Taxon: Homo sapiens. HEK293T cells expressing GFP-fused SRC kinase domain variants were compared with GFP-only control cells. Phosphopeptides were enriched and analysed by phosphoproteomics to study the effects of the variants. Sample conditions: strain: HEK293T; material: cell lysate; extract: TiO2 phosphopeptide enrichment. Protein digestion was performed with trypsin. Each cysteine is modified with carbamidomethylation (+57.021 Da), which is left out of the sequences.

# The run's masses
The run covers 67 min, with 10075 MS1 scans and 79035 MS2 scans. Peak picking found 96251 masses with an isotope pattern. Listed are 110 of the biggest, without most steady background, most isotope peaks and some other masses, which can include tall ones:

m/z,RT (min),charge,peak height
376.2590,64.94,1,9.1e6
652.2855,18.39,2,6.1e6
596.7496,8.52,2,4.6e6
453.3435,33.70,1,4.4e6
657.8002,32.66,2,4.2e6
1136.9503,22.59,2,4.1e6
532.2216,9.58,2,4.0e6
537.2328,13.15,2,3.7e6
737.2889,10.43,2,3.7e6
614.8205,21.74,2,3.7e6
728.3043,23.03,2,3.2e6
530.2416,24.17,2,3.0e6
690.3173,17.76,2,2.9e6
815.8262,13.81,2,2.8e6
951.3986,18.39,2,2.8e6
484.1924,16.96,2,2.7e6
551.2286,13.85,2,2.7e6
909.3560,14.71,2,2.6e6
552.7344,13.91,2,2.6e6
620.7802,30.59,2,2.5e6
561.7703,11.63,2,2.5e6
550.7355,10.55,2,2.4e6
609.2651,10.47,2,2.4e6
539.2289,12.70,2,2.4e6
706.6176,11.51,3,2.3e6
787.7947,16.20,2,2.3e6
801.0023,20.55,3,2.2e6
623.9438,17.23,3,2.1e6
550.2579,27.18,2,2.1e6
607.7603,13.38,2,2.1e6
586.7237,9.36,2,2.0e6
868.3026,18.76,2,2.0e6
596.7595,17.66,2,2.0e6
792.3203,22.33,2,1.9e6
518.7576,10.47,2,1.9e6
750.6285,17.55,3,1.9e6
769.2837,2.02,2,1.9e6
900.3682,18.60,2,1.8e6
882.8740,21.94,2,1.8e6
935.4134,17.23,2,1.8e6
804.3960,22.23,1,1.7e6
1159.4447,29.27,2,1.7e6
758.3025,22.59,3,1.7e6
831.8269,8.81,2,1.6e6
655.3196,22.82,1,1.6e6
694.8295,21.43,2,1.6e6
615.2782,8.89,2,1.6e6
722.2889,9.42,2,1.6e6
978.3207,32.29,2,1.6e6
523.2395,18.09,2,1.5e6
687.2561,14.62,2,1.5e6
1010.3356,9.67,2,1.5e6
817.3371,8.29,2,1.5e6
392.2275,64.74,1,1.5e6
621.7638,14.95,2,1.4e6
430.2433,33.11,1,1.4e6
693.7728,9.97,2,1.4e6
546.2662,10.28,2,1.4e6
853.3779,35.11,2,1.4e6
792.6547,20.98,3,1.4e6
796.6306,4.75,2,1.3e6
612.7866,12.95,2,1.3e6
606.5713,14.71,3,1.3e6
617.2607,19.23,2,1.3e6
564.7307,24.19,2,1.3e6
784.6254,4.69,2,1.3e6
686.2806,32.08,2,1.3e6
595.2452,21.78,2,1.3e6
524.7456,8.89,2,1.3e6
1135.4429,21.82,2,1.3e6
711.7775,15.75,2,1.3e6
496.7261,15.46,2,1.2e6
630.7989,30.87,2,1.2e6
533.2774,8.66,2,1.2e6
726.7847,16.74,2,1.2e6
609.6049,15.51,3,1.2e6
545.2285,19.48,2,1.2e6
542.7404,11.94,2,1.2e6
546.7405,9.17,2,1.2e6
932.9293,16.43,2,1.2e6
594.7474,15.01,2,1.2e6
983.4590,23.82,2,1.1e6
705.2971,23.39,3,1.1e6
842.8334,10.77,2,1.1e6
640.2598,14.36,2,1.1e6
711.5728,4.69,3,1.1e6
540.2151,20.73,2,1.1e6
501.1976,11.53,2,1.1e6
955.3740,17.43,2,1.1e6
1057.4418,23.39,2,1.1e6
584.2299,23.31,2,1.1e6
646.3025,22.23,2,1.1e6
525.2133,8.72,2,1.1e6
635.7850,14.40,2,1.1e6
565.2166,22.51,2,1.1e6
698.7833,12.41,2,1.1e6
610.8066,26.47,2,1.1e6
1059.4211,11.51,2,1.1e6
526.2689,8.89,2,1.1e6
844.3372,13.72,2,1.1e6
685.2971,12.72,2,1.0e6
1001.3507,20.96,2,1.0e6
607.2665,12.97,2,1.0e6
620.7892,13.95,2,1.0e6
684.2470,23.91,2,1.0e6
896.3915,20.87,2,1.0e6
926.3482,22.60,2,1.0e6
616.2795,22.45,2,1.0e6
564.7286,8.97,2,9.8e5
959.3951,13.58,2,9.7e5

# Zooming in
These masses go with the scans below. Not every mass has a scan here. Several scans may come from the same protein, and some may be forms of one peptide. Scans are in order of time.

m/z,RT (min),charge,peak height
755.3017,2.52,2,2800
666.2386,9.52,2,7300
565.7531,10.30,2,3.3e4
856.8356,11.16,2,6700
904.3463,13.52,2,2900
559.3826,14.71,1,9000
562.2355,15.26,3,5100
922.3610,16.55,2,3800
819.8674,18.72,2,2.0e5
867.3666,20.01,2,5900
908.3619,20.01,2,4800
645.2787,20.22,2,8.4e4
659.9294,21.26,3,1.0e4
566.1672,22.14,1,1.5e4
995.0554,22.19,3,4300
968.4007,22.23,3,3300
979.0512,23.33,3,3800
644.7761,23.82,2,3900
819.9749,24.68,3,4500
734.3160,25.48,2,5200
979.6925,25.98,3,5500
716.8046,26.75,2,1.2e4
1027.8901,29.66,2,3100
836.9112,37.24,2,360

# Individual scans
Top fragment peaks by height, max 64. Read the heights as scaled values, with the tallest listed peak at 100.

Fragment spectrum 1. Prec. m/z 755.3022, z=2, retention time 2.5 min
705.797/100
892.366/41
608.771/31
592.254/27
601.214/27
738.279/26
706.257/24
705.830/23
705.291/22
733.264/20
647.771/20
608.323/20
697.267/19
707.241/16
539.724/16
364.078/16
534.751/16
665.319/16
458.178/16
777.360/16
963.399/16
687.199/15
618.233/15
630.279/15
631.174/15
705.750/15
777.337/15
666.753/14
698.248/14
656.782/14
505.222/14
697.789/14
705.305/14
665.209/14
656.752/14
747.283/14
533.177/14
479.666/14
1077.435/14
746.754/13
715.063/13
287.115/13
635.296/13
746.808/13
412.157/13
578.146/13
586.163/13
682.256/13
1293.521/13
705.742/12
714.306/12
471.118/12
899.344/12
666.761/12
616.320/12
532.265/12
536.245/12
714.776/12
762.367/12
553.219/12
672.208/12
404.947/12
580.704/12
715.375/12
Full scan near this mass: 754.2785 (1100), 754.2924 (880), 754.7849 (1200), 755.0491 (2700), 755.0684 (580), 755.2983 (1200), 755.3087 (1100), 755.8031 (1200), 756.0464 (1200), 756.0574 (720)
Fragment assignments: y4 505.222 | y5 592.254 | y7 777.337 | y8 892.366 | y9 963.399 | y10 1077.435 | y12 1293.521 | y13(2+) 697.789 | b6 618.233 | b7 733.264 | b6-NH3 601.214
Match: DTSENADGQSDENK (confidence 0.99)

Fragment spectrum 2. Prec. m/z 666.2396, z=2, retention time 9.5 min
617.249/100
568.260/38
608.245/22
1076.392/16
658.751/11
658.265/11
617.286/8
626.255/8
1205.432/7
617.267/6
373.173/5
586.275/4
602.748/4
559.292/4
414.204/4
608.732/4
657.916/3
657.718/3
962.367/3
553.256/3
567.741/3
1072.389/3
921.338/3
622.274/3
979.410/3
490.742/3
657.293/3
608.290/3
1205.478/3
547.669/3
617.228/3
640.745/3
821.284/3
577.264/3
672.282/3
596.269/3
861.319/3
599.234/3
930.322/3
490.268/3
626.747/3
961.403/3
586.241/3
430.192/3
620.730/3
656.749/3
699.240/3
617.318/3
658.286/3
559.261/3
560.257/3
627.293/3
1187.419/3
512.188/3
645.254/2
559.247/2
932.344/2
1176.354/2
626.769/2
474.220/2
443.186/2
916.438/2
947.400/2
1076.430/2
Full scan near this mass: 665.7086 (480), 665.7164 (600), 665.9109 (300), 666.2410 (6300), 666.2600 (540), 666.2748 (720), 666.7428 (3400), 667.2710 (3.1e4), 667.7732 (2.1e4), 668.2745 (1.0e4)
Fragment assignments: y4 596.269 | y7 921.338 | b4 512.188 | b4-H3PO4 414.204 | b8-H3PO4 930.322 | precursor-H3PO4(2+) 617.249 | precursor-NH3(2+) 657.718
Match: RS[Phospho]STGS[Phospho]YEER (confidence 0.30); alternatively RSS[Phospho]TGS[Phospho]YEER (confidence 0.25); alternatively RSS[Phospho]TGSY[Phospho]EER (confidence 0.15); alternatively RS[Phospho]STGSY[Phospho]EER (confidence 0.15)
The site of the modification is ambiguous.

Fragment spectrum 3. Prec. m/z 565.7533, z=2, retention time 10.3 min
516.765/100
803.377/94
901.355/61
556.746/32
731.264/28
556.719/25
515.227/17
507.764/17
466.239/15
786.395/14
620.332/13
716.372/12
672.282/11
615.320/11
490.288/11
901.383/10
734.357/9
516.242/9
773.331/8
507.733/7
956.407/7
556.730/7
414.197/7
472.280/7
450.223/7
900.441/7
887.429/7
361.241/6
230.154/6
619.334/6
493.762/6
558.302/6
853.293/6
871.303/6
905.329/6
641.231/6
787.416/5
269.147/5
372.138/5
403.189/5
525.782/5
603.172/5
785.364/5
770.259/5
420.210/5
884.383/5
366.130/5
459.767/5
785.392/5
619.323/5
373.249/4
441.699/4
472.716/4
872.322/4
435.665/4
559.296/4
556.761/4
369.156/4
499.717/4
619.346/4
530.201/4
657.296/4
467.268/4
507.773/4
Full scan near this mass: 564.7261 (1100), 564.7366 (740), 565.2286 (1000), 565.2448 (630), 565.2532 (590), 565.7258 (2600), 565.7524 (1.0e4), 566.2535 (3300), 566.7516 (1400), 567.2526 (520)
Fragment assignments: y3 361.241 | y4 490.288 | y5 619.334 | y6 734.357 | y7 901.355 | y8(2+) 515.227 | b2 230.154 | b6 770.259 | b7 871.303 | y4-H2O 472.280 | y7-H3PO4 803.377 | y8-H3PO4(2+) 466.239 | b4-H3PO4 414.197 | b6-H3PO4 672.282 | b7-H3PO4 773.331 | b7-H2O 853.293 | a3 369.156 | precursor-H3PO4(2+) 516.765 | precursor-H2O(2+) 556.746
Match: TKS[Phospho]DEETLK (confidence 0.99)

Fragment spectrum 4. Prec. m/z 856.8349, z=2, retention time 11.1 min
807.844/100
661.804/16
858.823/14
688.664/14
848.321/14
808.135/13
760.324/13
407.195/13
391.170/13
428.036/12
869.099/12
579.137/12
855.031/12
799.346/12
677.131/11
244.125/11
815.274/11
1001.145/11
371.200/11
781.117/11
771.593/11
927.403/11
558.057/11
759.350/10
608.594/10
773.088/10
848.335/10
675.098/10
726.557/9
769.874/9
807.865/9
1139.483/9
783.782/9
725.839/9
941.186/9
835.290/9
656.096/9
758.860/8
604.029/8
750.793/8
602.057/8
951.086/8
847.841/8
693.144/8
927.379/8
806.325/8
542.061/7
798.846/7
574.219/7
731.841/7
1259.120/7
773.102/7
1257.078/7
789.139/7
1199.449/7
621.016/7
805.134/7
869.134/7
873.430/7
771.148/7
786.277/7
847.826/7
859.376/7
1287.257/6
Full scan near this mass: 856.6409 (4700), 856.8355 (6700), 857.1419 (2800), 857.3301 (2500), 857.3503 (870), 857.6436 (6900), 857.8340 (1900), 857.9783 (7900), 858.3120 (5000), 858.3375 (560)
Fragment assignments: y8 927.379 | y10 1139.483 | b6 786.277 | b13(2+) 783.782 | y2-H2O 244.125 | b8-H3PO4 873.430 | precursor-H3PO4(2+) 807.844 | precursor-H2O(2+) 847.826 | precursor-NH3(2+) 848.321 | precursor-H2O(2+) iso1 848.335
Match: RSYS[Phospho]PDGKES[Phospho]PSDK (confidence 0.40); alternatively RSYS[Phospho]PDGKESPS[Phospho]DK (confidence 0.15); alternatively RSY[Phospho]SPDGKES[Phospho]PSDK (confidence 0.10); alternatively RS[Phospho]YSPDGKES[Phospho]PSDK (confidence 0.10)
The site of the modification is ambiguous.

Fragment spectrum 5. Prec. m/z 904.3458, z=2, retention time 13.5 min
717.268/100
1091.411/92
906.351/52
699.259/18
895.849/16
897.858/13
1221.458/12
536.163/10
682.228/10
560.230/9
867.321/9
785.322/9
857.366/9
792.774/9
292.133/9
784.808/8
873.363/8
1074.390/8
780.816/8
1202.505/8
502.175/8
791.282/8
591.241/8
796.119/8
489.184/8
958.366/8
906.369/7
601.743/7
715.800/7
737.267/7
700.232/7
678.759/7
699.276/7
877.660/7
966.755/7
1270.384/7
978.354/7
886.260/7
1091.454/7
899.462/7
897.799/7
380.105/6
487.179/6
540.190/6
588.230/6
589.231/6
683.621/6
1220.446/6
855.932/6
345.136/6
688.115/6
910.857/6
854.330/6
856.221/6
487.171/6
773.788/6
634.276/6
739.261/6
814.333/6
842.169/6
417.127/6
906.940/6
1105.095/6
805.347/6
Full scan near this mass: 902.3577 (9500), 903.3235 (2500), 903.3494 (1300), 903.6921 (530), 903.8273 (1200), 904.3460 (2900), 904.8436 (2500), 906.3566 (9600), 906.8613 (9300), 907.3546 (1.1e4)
Fragment assignments: y7 737.267 | y11 1091.411 | y12 1220.446 | b4 487.179 | b5 588.230 | b6 717.268 | b7 814.333 | y4-NH3 417.127 | y11-NH3 1074.390 | b6-H2O 699.259 | b6-NH3 700.232 | b8-NH3 854.330 | a3 345.136 | a5 560.230
Match: NEENTEPGAESSENADD (confidence 0.80)

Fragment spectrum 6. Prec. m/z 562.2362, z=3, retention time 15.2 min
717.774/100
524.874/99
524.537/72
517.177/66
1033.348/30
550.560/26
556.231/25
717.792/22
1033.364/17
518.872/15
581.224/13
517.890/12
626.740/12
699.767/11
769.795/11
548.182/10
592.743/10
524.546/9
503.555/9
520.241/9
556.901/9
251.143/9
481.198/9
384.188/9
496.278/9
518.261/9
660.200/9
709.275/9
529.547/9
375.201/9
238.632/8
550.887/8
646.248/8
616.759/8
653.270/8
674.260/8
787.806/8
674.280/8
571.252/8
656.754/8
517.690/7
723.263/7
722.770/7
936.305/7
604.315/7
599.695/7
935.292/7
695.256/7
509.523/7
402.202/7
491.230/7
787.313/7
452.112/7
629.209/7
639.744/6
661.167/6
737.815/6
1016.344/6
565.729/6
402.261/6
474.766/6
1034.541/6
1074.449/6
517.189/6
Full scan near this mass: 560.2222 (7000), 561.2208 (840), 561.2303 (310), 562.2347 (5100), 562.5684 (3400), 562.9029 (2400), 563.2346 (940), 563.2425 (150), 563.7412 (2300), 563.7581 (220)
Fragment assignments: y7 936.305 | y8 1033.364 | y11(2+) 674.280 | y12(2+) 717.792 | y13(3+) 524.546 | b7(2+) 375.201 | y12-NH3(2+) 709.275 | precursor-H2O(3+) 556.231
Match: IHSGEKPYVCDYCG (confidence 0.25); alternatively QCHAEEDQSQVPEAG (confidence 0.15)
Another sequence also explains some of the peaks.

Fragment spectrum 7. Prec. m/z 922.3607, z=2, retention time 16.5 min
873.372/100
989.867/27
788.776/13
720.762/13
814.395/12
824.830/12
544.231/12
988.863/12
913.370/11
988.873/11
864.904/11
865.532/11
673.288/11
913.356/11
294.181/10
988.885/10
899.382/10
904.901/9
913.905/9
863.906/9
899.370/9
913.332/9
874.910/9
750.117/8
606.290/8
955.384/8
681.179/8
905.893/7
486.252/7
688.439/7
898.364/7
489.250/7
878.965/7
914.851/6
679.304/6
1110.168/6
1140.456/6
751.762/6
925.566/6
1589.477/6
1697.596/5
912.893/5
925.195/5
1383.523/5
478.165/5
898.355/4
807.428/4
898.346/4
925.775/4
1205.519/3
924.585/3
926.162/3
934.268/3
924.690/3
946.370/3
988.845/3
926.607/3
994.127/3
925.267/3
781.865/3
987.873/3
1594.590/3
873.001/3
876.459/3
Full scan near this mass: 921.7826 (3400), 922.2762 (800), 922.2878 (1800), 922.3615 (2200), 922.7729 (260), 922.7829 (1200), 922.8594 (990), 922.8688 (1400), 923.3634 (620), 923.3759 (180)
Fragment assignments: y2 294.181 | y8 946.370 | y11(2+) 673.288 | b7 898.355 | b8 955.384 | b10 1140.456 | b12 1383.523 | b14 1697.596 | y5-H3PO4 606.290 | precursor-H3PO4(2+) 873.372 | precursor-H2O(2+) 913.356
Match: [Gln->pyro-Glu]-QEEERQDGGQNES[Phospho]FK (confidence 0.99)

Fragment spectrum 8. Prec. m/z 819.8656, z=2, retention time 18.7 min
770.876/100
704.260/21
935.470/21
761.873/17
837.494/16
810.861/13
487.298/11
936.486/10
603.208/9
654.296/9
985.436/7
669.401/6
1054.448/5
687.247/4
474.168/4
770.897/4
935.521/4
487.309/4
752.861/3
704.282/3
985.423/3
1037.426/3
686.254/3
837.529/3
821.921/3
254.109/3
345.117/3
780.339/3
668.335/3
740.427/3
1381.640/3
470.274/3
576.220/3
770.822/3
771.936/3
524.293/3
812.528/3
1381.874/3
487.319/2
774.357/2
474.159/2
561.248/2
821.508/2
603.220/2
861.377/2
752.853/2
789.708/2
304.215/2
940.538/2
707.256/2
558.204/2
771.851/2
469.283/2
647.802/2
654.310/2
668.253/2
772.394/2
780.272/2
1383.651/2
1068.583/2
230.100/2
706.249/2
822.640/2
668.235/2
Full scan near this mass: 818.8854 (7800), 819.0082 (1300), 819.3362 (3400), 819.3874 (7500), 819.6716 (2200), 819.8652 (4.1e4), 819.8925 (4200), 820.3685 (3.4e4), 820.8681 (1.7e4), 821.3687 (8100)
Fragment assignments: y4 487.298 | y5 654.296 | y8 935.470 | y11(2+) 647.802 | y12 1381.640 | b3 345.117 | b4 474.168 | b5 603.208 | b6 704.260 | b9 985.423 | y4-H2O 469.283 | y4-NH3 470.274 | y6-H3PO4 669.401 | y7-H3PO4 740.427 | y8-H3PO4 837.494 | b6-H2O 686.254 | b10-H3PO4 1054.448 | a2 230.100 | precursor-H3PO4(2+) 770.876 | precursor-H2O(2+) 810.861
Match: PCSEETPAIS[Phospho]PSKR (confidence 0.99)

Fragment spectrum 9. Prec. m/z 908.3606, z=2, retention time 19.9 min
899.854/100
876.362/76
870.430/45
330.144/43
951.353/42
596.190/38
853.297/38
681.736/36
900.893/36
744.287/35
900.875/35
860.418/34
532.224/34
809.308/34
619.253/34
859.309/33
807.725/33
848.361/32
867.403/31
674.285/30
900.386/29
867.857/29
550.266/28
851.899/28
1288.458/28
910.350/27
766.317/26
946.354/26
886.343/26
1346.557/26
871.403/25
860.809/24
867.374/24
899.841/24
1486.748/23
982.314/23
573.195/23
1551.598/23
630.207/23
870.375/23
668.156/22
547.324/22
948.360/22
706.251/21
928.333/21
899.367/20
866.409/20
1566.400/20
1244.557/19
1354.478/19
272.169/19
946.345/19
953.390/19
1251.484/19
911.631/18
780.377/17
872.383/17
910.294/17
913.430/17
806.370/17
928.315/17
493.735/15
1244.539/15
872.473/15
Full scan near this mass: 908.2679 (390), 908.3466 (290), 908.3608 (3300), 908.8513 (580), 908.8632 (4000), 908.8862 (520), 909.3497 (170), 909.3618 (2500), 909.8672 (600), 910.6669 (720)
Fragment assignments: y8 870.375 | y14(2+) 809.308 | b3 330.144 | b8 946.345 | b5-H2O 532.224 | b6-H3PO4 619.253 | b8-H3PO4 848.361 | b8-H2O 928.333 | precursor-CH4SO(2+) 876.362 | precursor-H2O(2+) 899.367 | precursor-NH3(2+) 899.841
Match: TPMYGS[Phospho]QTPM[Oxidation]YGSGSR (confidence 0.50); alternatively TPMYGSQT[Phospho]PM[Oxidation]YGSGSR (confidence 0.25); alternatively T[Phospho]PMYGSQTPM[Oxidation]YGSGSR (confidence 0.10)
The site of the modification is ambiguous.

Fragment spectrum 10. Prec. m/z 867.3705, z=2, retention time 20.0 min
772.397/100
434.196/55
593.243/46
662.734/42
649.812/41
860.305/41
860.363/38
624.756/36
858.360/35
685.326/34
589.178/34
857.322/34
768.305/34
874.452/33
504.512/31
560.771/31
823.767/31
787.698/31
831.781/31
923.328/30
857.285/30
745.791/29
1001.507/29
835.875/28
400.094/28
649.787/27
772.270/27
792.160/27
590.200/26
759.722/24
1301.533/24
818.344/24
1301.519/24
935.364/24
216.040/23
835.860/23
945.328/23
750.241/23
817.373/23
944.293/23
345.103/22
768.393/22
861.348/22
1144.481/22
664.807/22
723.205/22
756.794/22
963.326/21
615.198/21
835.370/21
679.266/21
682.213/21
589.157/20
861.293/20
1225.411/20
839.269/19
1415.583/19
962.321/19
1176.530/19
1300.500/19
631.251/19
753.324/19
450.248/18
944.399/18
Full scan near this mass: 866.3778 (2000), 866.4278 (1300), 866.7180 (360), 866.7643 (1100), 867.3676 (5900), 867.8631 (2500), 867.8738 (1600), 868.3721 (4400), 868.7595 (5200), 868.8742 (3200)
Fragment assignments: y4 434.196 | y7 772.397 | y9 1001.507 | y13(2+) 768.305 | b4 589.178 | b7 861.293 | b8 962.321 | b12 1415.583 | precursor-CH4SO(2+) 835.370 | precursor-H2O(2+) 858.360 | precursor-CH4SO(2+) iso1 835.875 | b8 iso1 963.326
Match: TPM[Oxidation]Y[Phospho]GSQTPLQDGSR (confidence 0.95)

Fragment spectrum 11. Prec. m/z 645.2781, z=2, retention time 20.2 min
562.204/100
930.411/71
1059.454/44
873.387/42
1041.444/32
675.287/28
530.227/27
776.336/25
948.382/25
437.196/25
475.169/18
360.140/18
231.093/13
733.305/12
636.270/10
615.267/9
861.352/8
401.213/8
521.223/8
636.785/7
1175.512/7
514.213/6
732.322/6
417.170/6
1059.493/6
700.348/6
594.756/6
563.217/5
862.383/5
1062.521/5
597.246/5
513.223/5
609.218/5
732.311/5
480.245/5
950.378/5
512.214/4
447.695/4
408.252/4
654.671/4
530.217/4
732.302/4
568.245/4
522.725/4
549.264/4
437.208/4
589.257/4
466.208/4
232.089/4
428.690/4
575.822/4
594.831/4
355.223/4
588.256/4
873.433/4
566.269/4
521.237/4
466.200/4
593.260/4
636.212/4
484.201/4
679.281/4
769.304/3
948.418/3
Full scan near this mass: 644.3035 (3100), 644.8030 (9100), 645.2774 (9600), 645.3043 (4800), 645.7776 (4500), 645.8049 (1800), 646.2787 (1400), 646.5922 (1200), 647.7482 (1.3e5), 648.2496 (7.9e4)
Fragment assignments: y3 475.169 | y4 562.204 | y5 675.287 | y6 776.336 | y7 873.387 | y7(2+) 437.196 | y8 930.411 | y9 1059.454 | y9(2+) 530.227 | y10(2+) 594.756 | b3 360.140 | b5 514.213 | b6 615.267 | y7-NH3(2+) 428.690 | y9-H2O 1041.444 | y9-H2O(2+) 521.223 | b6-H2O 597.246 | precursor-H2O(2+) 636.270
Match: TEEGPTLSY[Phospho]GR (confidence 0.99)
Probable co-eluting peptide: INISEGNCPER, 2+, precursor 644.80. Ions: y3 401.213 | y6 732.311 | y7 861.352 | y8 948.382 | y10 1175.512

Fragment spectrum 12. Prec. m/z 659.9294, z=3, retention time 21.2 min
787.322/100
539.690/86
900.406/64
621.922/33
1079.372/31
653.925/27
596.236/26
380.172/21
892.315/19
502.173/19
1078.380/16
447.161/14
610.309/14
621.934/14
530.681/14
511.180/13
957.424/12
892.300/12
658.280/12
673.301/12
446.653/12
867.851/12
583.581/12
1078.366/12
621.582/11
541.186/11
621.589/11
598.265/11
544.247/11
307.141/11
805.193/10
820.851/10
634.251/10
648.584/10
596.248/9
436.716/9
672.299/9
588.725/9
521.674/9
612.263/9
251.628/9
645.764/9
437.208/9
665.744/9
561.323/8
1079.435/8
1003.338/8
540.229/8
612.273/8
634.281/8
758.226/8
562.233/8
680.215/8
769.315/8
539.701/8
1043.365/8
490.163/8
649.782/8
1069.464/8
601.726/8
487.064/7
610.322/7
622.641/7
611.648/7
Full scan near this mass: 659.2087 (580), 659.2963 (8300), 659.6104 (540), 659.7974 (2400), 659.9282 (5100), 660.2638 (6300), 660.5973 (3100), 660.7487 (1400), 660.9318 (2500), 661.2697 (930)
Fragment assignments: y5 892.315 | y5(2+) 446.653 | y6(2+) 511.180 | y7 1078.366 | y7(2+) 539.690 | y8(2+) 596.236 | y12(2+) 867.851 | y13(3+) 621.589 | b5 658.280 | b6 787.322 | b7 900.406 | b8 957.424 | y6-H2O 1003.338 | y6-H2O(2+) 502.173 | y7-H2O(2+) 530.681 | b6-H2O 769.315 | b9-NH3 1069.464 | precursor-H2O(3+) 653.925 | int. Y[Phospho]Y[Phospho] 487.064
Match: DQREEELGEY[Phospho]Y[Phospho]MKK (confidence 0.90)

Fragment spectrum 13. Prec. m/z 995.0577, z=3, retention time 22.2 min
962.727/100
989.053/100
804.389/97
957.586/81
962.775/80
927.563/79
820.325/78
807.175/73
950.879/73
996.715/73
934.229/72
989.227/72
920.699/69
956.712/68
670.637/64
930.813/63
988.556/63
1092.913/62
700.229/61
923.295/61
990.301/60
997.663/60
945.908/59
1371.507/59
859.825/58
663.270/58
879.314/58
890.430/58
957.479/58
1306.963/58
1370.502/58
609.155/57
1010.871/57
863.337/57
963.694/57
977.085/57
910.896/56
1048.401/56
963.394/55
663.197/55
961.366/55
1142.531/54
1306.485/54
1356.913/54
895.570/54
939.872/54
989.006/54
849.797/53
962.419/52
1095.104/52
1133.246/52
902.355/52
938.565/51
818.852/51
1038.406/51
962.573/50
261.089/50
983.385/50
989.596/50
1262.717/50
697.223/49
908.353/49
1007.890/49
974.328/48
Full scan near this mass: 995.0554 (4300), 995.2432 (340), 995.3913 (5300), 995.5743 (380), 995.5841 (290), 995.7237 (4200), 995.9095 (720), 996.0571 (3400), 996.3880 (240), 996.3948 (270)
Fragment assignments: y26(3+) 908.353 | b2 261.089 | b24(2+) 1306.485 | b26(2+) 1370.502 | y20-H2O(2+) 1038.406 | b19-H2O(2+) 1007.890 | precursor-H2O(3+) 989.053
Match: MEIDESNAGSSKEEAGETS[Phospho]PADES[Phospho]GAPK (confidence 0.25); alternatively MEIDESNAGSSKEEAGET[Phospho]S[Phospho]PADESGAPK (confidence 0.05); alternatively MEIDESNAGSSKEEAGET[Phospho]SPADES[Phospho]GAPK (confidence 0.05)
The site of the modification is ambiguous.

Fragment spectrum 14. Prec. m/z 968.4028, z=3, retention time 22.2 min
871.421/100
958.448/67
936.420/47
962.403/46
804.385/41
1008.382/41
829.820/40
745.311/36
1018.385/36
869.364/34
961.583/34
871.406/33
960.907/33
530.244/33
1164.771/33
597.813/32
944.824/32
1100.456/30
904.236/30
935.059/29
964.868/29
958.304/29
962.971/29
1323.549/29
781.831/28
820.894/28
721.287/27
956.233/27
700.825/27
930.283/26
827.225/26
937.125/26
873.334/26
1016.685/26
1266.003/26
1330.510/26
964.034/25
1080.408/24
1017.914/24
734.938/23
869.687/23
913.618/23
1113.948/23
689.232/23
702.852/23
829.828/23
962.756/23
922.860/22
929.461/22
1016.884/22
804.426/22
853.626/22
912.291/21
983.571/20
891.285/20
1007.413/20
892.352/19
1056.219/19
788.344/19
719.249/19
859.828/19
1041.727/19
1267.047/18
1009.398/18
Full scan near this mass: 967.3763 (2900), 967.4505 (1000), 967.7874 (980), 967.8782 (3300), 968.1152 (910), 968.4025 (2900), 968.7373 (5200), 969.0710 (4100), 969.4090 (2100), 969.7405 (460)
Fragment assignments: y9 871.421 | y10 958.448 | y11(2+) 530.244 | y20(2+) 1007.413 | b15(2+) 829.820 | b17(2+) 922.860 | b19(2+) 1016.884 | b26(2+) 1330.510 | b8-NH3 873.334 | b14-H3PO4(2+) 745.311 | b18-NH3(2+) 964.868 | b19-NH3(2+) 1008.382 | precursor-H2O(3+) 962.403
Match: MEIDESNAGSS[Phospho]KEEAGETSPADESGAPK (confidence 0.40); alternatively MEIDESNAGS[Phospho]SKEEAGETSPADESGAPK (confidence 0.35); alternatively MEIDESNAGSSKEEAGET[Phospho]SPADESGAPK (confidence 0.05); alternatively MEIDES[Phospho]NAGSSKEEAGETSPADESGAPK (confidence 0.05)
The site of the modification is ambiguous.

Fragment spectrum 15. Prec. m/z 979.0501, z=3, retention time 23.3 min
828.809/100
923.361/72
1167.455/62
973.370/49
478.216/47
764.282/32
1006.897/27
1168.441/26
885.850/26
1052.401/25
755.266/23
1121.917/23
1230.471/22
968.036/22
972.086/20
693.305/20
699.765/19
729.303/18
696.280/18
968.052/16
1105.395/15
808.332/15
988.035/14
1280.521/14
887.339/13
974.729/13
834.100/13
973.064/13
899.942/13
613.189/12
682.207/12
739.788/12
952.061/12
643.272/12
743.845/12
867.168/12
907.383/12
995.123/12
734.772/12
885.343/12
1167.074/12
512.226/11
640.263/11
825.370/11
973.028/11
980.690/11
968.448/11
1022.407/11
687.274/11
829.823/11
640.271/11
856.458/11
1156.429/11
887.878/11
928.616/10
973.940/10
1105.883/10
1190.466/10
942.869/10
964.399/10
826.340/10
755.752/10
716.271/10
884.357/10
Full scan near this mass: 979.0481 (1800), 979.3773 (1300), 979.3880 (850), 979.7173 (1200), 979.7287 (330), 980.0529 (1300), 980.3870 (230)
Fragment assignments: y4 478.216 | y6 693.305 | y7 808.332 | y8 923.361 | y9 1052.401 | y11(2+) 640.271 | y14(2+) 826.340 | b8 825.370 | b12(2+) 699.765 | b13(2+) 764.282 | b14(2+) 828.809 | b15(2+) 885.343 | b17(2+) 1006.897 | b19(2+) 1121.917 | y12-NH3(2+) 696.280 | b10-H2O(2+) 512.226 | b20-H2O(2+) 1156.429 | precursor-H2O(3+) 973.028 | precursor-NH3(3+) 973.370
Match: HSTSPSLDSEY[Phospho]NEELNEDDSQSDEK (confidence 0.50); alternatively HSTSPSLDS[Phospho]EYNEELNEDDSQSDEK (confidence 0.20); alternatively HSTS[Phospho]PSLDSEYNEELNEDDSQSDEK (confidence 0.10)
The site of the modification is ambiguous.

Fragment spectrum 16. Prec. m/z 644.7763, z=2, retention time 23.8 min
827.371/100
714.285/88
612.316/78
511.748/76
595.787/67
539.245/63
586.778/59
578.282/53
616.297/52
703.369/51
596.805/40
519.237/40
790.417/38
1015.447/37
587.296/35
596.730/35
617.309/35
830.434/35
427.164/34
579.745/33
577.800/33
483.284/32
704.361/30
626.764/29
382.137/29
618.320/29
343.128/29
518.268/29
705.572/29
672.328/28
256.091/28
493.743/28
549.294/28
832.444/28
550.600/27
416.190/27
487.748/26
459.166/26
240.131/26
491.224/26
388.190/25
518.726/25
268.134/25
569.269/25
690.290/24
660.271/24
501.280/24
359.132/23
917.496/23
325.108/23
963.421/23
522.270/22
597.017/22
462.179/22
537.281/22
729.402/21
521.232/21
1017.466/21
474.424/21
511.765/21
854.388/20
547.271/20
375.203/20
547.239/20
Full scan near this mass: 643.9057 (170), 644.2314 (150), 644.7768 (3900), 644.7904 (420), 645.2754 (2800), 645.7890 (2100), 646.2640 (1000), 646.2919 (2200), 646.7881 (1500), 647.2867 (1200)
Fragment assignments: y6 714.285 | y7 827.371 | y9 1015.447 | b5 462.179 | b7 690.290 | y4-H3PO4 388.190 | y5-H3PO4 501.280 | y6-H3PO4 616.297 | y7-H3PO4 729.402 | y8-H3PO4 830.434 | y10-H3PO4(2+) 487.748 | b3-H2O 256.091 | b4-H2O 343.128 | precursor-H3PO4(2+) 595.787
Match: ESGSTLDLS[Phospho]GSR (confidence 0.80); alternatively ESGSTLDLSGS[Phospho]R (confidence 0.20)
The site of the modification is ambiguous.

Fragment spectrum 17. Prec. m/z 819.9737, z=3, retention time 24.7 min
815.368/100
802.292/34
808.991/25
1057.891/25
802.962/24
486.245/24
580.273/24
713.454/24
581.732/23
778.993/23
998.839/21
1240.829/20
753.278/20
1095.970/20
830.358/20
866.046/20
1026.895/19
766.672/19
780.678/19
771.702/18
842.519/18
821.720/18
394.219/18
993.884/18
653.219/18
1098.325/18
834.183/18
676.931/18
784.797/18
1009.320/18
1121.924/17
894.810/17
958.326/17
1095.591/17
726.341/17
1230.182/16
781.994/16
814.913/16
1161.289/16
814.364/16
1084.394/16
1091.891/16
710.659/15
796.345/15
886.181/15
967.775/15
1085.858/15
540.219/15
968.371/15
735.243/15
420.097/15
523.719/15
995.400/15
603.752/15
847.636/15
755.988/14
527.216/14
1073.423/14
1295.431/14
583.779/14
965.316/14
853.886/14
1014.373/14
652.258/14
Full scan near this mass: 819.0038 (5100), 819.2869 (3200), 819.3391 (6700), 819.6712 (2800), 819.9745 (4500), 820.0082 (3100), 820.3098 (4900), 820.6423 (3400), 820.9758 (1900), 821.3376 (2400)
Fragment assignments: y7(2+) 523.719 | y16(2+) 1121.924 | b6 652.258 | b16(2+) 1085.858 | y12-H2O(2+) 894.810
Match: SQESGYY[Phospho]DRMDY[Phospho]EDDRLR (confidence 0.30); alternatively SQESGY[Phospho]YDRMDY[Phospho]EDDRLR (confidence 0.15); alternatively S[Phospho]QESGYYDRMDY[Phospho]EDDRLR (confidence 0.10)
The site of the modification is ambiguous.

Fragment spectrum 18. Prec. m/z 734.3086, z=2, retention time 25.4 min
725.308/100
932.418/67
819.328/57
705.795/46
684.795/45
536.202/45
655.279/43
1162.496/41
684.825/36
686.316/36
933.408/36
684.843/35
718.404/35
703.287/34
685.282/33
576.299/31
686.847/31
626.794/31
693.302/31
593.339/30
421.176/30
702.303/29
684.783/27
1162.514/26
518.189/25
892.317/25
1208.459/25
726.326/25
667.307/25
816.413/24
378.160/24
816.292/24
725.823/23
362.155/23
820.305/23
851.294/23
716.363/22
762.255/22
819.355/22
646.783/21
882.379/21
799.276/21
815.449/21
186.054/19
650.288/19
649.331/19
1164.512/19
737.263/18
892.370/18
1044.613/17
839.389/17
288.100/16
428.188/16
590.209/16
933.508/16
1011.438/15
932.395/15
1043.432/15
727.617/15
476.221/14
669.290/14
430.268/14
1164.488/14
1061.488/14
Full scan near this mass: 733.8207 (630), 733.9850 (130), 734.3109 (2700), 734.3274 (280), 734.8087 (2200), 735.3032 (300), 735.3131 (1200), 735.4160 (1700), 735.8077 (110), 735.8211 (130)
Fragment assignments: y5 576.299 | y6 819.328 | y7 932.418 | y9 1162.496 | y10(2+) 655.279 | y11(2+) 705.795 | b5 536.202 | b7 892.317 | b3-H2O 288.100 | b5-H2O 518.189 | precursor-CH4SO(2+) 702.303 | precursor-H2O(2+) 725.308
Match: GTM[Oxidation]TEIY[Phospho]NDLSK (confidence 0.99)

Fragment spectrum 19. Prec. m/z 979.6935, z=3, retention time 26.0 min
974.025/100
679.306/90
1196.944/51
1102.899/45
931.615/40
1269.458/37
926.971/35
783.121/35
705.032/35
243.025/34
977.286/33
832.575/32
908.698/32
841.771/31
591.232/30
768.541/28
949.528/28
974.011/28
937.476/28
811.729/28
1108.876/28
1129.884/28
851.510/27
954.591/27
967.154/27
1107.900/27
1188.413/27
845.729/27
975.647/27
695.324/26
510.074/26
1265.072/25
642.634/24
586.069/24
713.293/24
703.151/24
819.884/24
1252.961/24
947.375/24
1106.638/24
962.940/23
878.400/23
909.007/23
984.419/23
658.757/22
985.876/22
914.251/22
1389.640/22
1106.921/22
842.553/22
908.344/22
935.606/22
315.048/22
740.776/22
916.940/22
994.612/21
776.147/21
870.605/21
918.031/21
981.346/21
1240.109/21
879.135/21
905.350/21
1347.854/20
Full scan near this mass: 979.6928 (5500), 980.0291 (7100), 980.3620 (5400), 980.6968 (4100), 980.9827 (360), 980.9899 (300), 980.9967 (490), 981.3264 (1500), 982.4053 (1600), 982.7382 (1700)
Fragment assignments: y5 679.306 | y17(2+) 1102.899 | y20(2+) 1252.961 | b19(2+) 1129.884 | precursor-NH3(3+) 974.011
Match: DTSENADGQSDENKDDY[Phospho]T[Phospho]IPDEYR (confidence 0.45); alternatively DTSENADGQS[Phospho]DENKDDY[Phospho]TIPDEYR (confidence 0.10)
The site of the modification is ambiguous.

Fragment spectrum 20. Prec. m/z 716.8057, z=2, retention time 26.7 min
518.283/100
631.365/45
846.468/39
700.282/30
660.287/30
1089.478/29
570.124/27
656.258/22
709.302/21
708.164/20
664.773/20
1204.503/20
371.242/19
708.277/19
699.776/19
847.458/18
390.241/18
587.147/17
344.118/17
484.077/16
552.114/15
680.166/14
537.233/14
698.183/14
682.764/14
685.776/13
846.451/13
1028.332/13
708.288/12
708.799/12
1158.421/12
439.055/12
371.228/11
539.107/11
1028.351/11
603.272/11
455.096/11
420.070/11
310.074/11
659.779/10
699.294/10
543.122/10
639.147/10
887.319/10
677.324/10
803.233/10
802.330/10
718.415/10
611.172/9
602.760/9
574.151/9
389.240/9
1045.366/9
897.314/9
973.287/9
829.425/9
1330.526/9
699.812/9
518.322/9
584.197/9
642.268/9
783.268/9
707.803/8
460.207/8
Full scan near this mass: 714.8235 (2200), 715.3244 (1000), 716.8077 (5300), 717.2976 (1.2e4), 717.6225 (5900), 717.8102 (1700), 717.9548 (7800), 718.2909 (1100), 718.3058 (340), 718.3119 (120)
Fragment assignments: y3 389.240 | y4 518.283 | y5 631.365 | y7 846.451 | y8 1089.478 | y9 1204.503 | y9(2+) 602.760 | y10(2+) 659.779 | b3 344.118 | b4 587.147 | y3-H2O 371.228 | y7-NH3 829.425 | b4-NH3 570.124 | b5-NH3 698.183 | b7-H2O 897.314 | precursor-H2O(2+) 707.803 | precursor-NH3(2+) 708.288 | int. DY[Phospho]QS 574.151
Match: NNDY[Phospho]QSIEELK (confidence 0.99)

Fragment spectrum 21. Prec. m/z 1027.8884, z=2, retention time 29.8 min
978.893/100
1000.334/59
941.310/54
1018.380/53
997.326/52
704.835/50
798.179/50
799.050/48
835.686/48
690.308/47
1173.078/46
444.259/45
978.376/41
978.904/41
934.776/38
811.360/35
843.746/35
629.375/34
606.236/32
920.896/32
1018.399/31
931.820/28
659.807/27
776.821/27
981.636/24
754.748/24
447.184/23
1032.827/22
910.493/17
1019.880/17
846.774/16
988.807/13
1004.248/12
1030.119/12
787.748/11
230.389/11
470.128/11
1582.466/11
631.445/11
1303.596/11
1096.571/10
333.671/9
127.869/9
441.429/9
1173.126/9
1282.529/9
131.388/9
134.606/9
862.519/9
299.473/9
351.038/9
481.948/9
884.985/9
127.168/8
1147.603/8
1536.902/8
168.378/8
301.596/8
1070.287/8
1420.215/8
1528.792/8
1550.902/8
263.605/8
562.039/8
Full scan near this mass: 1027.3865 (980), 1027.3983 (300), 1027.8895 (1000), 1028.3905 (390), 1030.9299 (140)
Fragment assignments: nothing assigned
Match: unassigned

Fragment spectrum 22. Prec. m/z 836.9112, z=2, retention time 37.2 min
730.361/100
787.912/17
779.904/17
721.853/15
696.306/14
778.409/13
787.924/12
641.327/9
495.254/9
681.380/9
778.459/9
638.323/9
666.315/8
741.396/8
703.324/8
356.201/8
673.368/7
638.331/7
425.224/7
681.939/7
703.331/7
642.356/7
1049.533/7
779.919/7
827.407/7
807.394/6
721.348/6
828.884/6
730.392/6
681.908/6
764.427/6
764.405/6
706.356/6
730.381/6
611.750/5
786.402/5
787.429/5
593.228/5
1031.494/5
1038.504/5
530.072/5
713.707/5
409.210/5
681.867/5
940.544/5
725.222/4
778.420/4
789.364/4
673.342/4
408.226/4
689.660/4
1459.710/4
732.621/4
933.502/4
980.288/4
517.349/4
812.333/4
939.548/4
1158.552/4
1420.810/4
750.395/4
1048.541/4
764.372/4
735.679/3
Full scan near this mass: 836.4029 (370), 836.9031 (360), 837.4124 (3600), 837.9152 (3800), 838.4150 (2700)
Fragment assignments: y5 641.327 | b6 593.228 | b10 1031.494 | b6-H3PO4 495.254 | b8-H3PO4 721.348 | b10-H3PO4 933.502 | precursor-H3PO4(2+) 787.429 | precursor-H2O(2+) 827.407 | precursor-H3PO4(2+) iso1 787.924
Match: GPLSS[Phospho]APEIVHEDLK with an M+1 precursor (confidence 0.20); alternatively GPLS[Phospho]SAPEIVHEDLK with an M+1 precursor (confidence 0.20)
The site of the modification is ambiguous.

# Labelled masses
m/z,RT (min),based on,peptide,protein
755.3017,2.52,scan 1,DTSENADGQSDENK,MATR3
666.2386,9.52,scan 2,RS[Phospho]STGS[Phospho]YEER (site uncertain),FEZ2
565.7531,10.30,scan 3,TKS[Phospho]DEETLK,RFC1
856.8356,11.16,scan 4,RSYS[Phospho]PDGKES[Phospho]PSDK (only a guess),"MATR3, if the peptide is right"
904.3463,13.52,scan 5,NEENTEPGAESSENADD (uncertain),"MATR3, if the peptide is right"
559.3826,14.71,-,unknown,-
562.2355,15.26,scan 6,IHSGEKPYVCDYCG (only a guess),"ZNF473, if the peptide is right"
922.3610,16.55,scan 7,[Gln->pyro-Glu]-QEEERQDGGQNES[Phospho]FK,DDX46
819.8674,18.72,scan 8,PCSEETPAIS[Phospho]PSKR,DUT
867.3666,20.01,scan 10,TPM[Oxidation]Y[Phospho]GSQTPLQDGSR,SUPT5H
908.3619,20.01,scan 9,TPMYGS[Phospho]QTPM[Oxidation]YGSGSR (site uncertain),SUPT5H
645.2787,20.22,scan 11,TEEGPTLSY[Phospho]GR,MATR3
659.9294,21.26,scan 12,DQREEELGEY[Phospho]Y[Phospho]MKK,SUPT5H
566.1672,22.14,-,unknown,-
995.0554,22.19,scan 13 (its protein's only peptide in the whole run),MEIDESNAGSSKEEAGETS[Phospho]PADES[Phospho]GAPK (only a guess),"ZHX1, if the peptide is right (rests on one peptide)"
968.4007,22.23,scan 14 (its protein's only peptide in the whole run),MEIDESNAGSS[Phospho]KEEAGETSPADESGAPK (site uncertain),ZHX1 (rests on one peptide)
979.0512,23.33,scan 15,HSTSPSLDSEY[Phospho]NEELNEDDSQSDEK (uncertain),"RFC1, if the peptide is right"
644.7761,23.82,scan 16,ESGSTLDLS[Phospho]GSR (site uncertain),ZMYND8
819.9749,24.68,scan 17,SQESGYY[Phospho]DRMDY[Phospho]EDDRLR (only a guess),"MATR3, if the peptide is right"
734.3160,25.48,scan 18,GTM[Oxidation]TEIY[Phospho]NDLSK,ZMYND8
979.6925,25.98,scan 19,DTSENADGQSDENKDDY[Phospho]T[Phospho]IPDEYR (only a guess),"MATR3, if the peptide is right"
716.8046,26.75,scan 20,NNDY[Phospho]QSIEELK,BRD7
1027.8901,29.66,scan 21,unknown,-
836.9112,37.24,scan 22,GPLSS[Phospho]APEIVHEDLK with an M+1 precursor (only a guess),"CDK16, if the peptide is right"

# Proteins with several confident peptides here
- Scans 1 and 11: 2 peptides of Matrin-3 (MATR3, P43243). These scans cover residues 150-160 and 757-770 of its 847 residues. Scans 4, 5, 17 and 19 may belong here too.
- Scans 9, 10 and 12: 3 peptides of Transcription elongation factor SPT5 (SUPT5H, O00267). These scans cover residues 131-144 and 768-798 of its 1087 residues.
- Scans 16 and 18: 2 peptides of MYND-type zinc finger-containing chromatin reader ZMYND8 (ZMYND8, Q9ULU4). These scans cover residues 939-950 and 1116-1127 of its 1186 residues.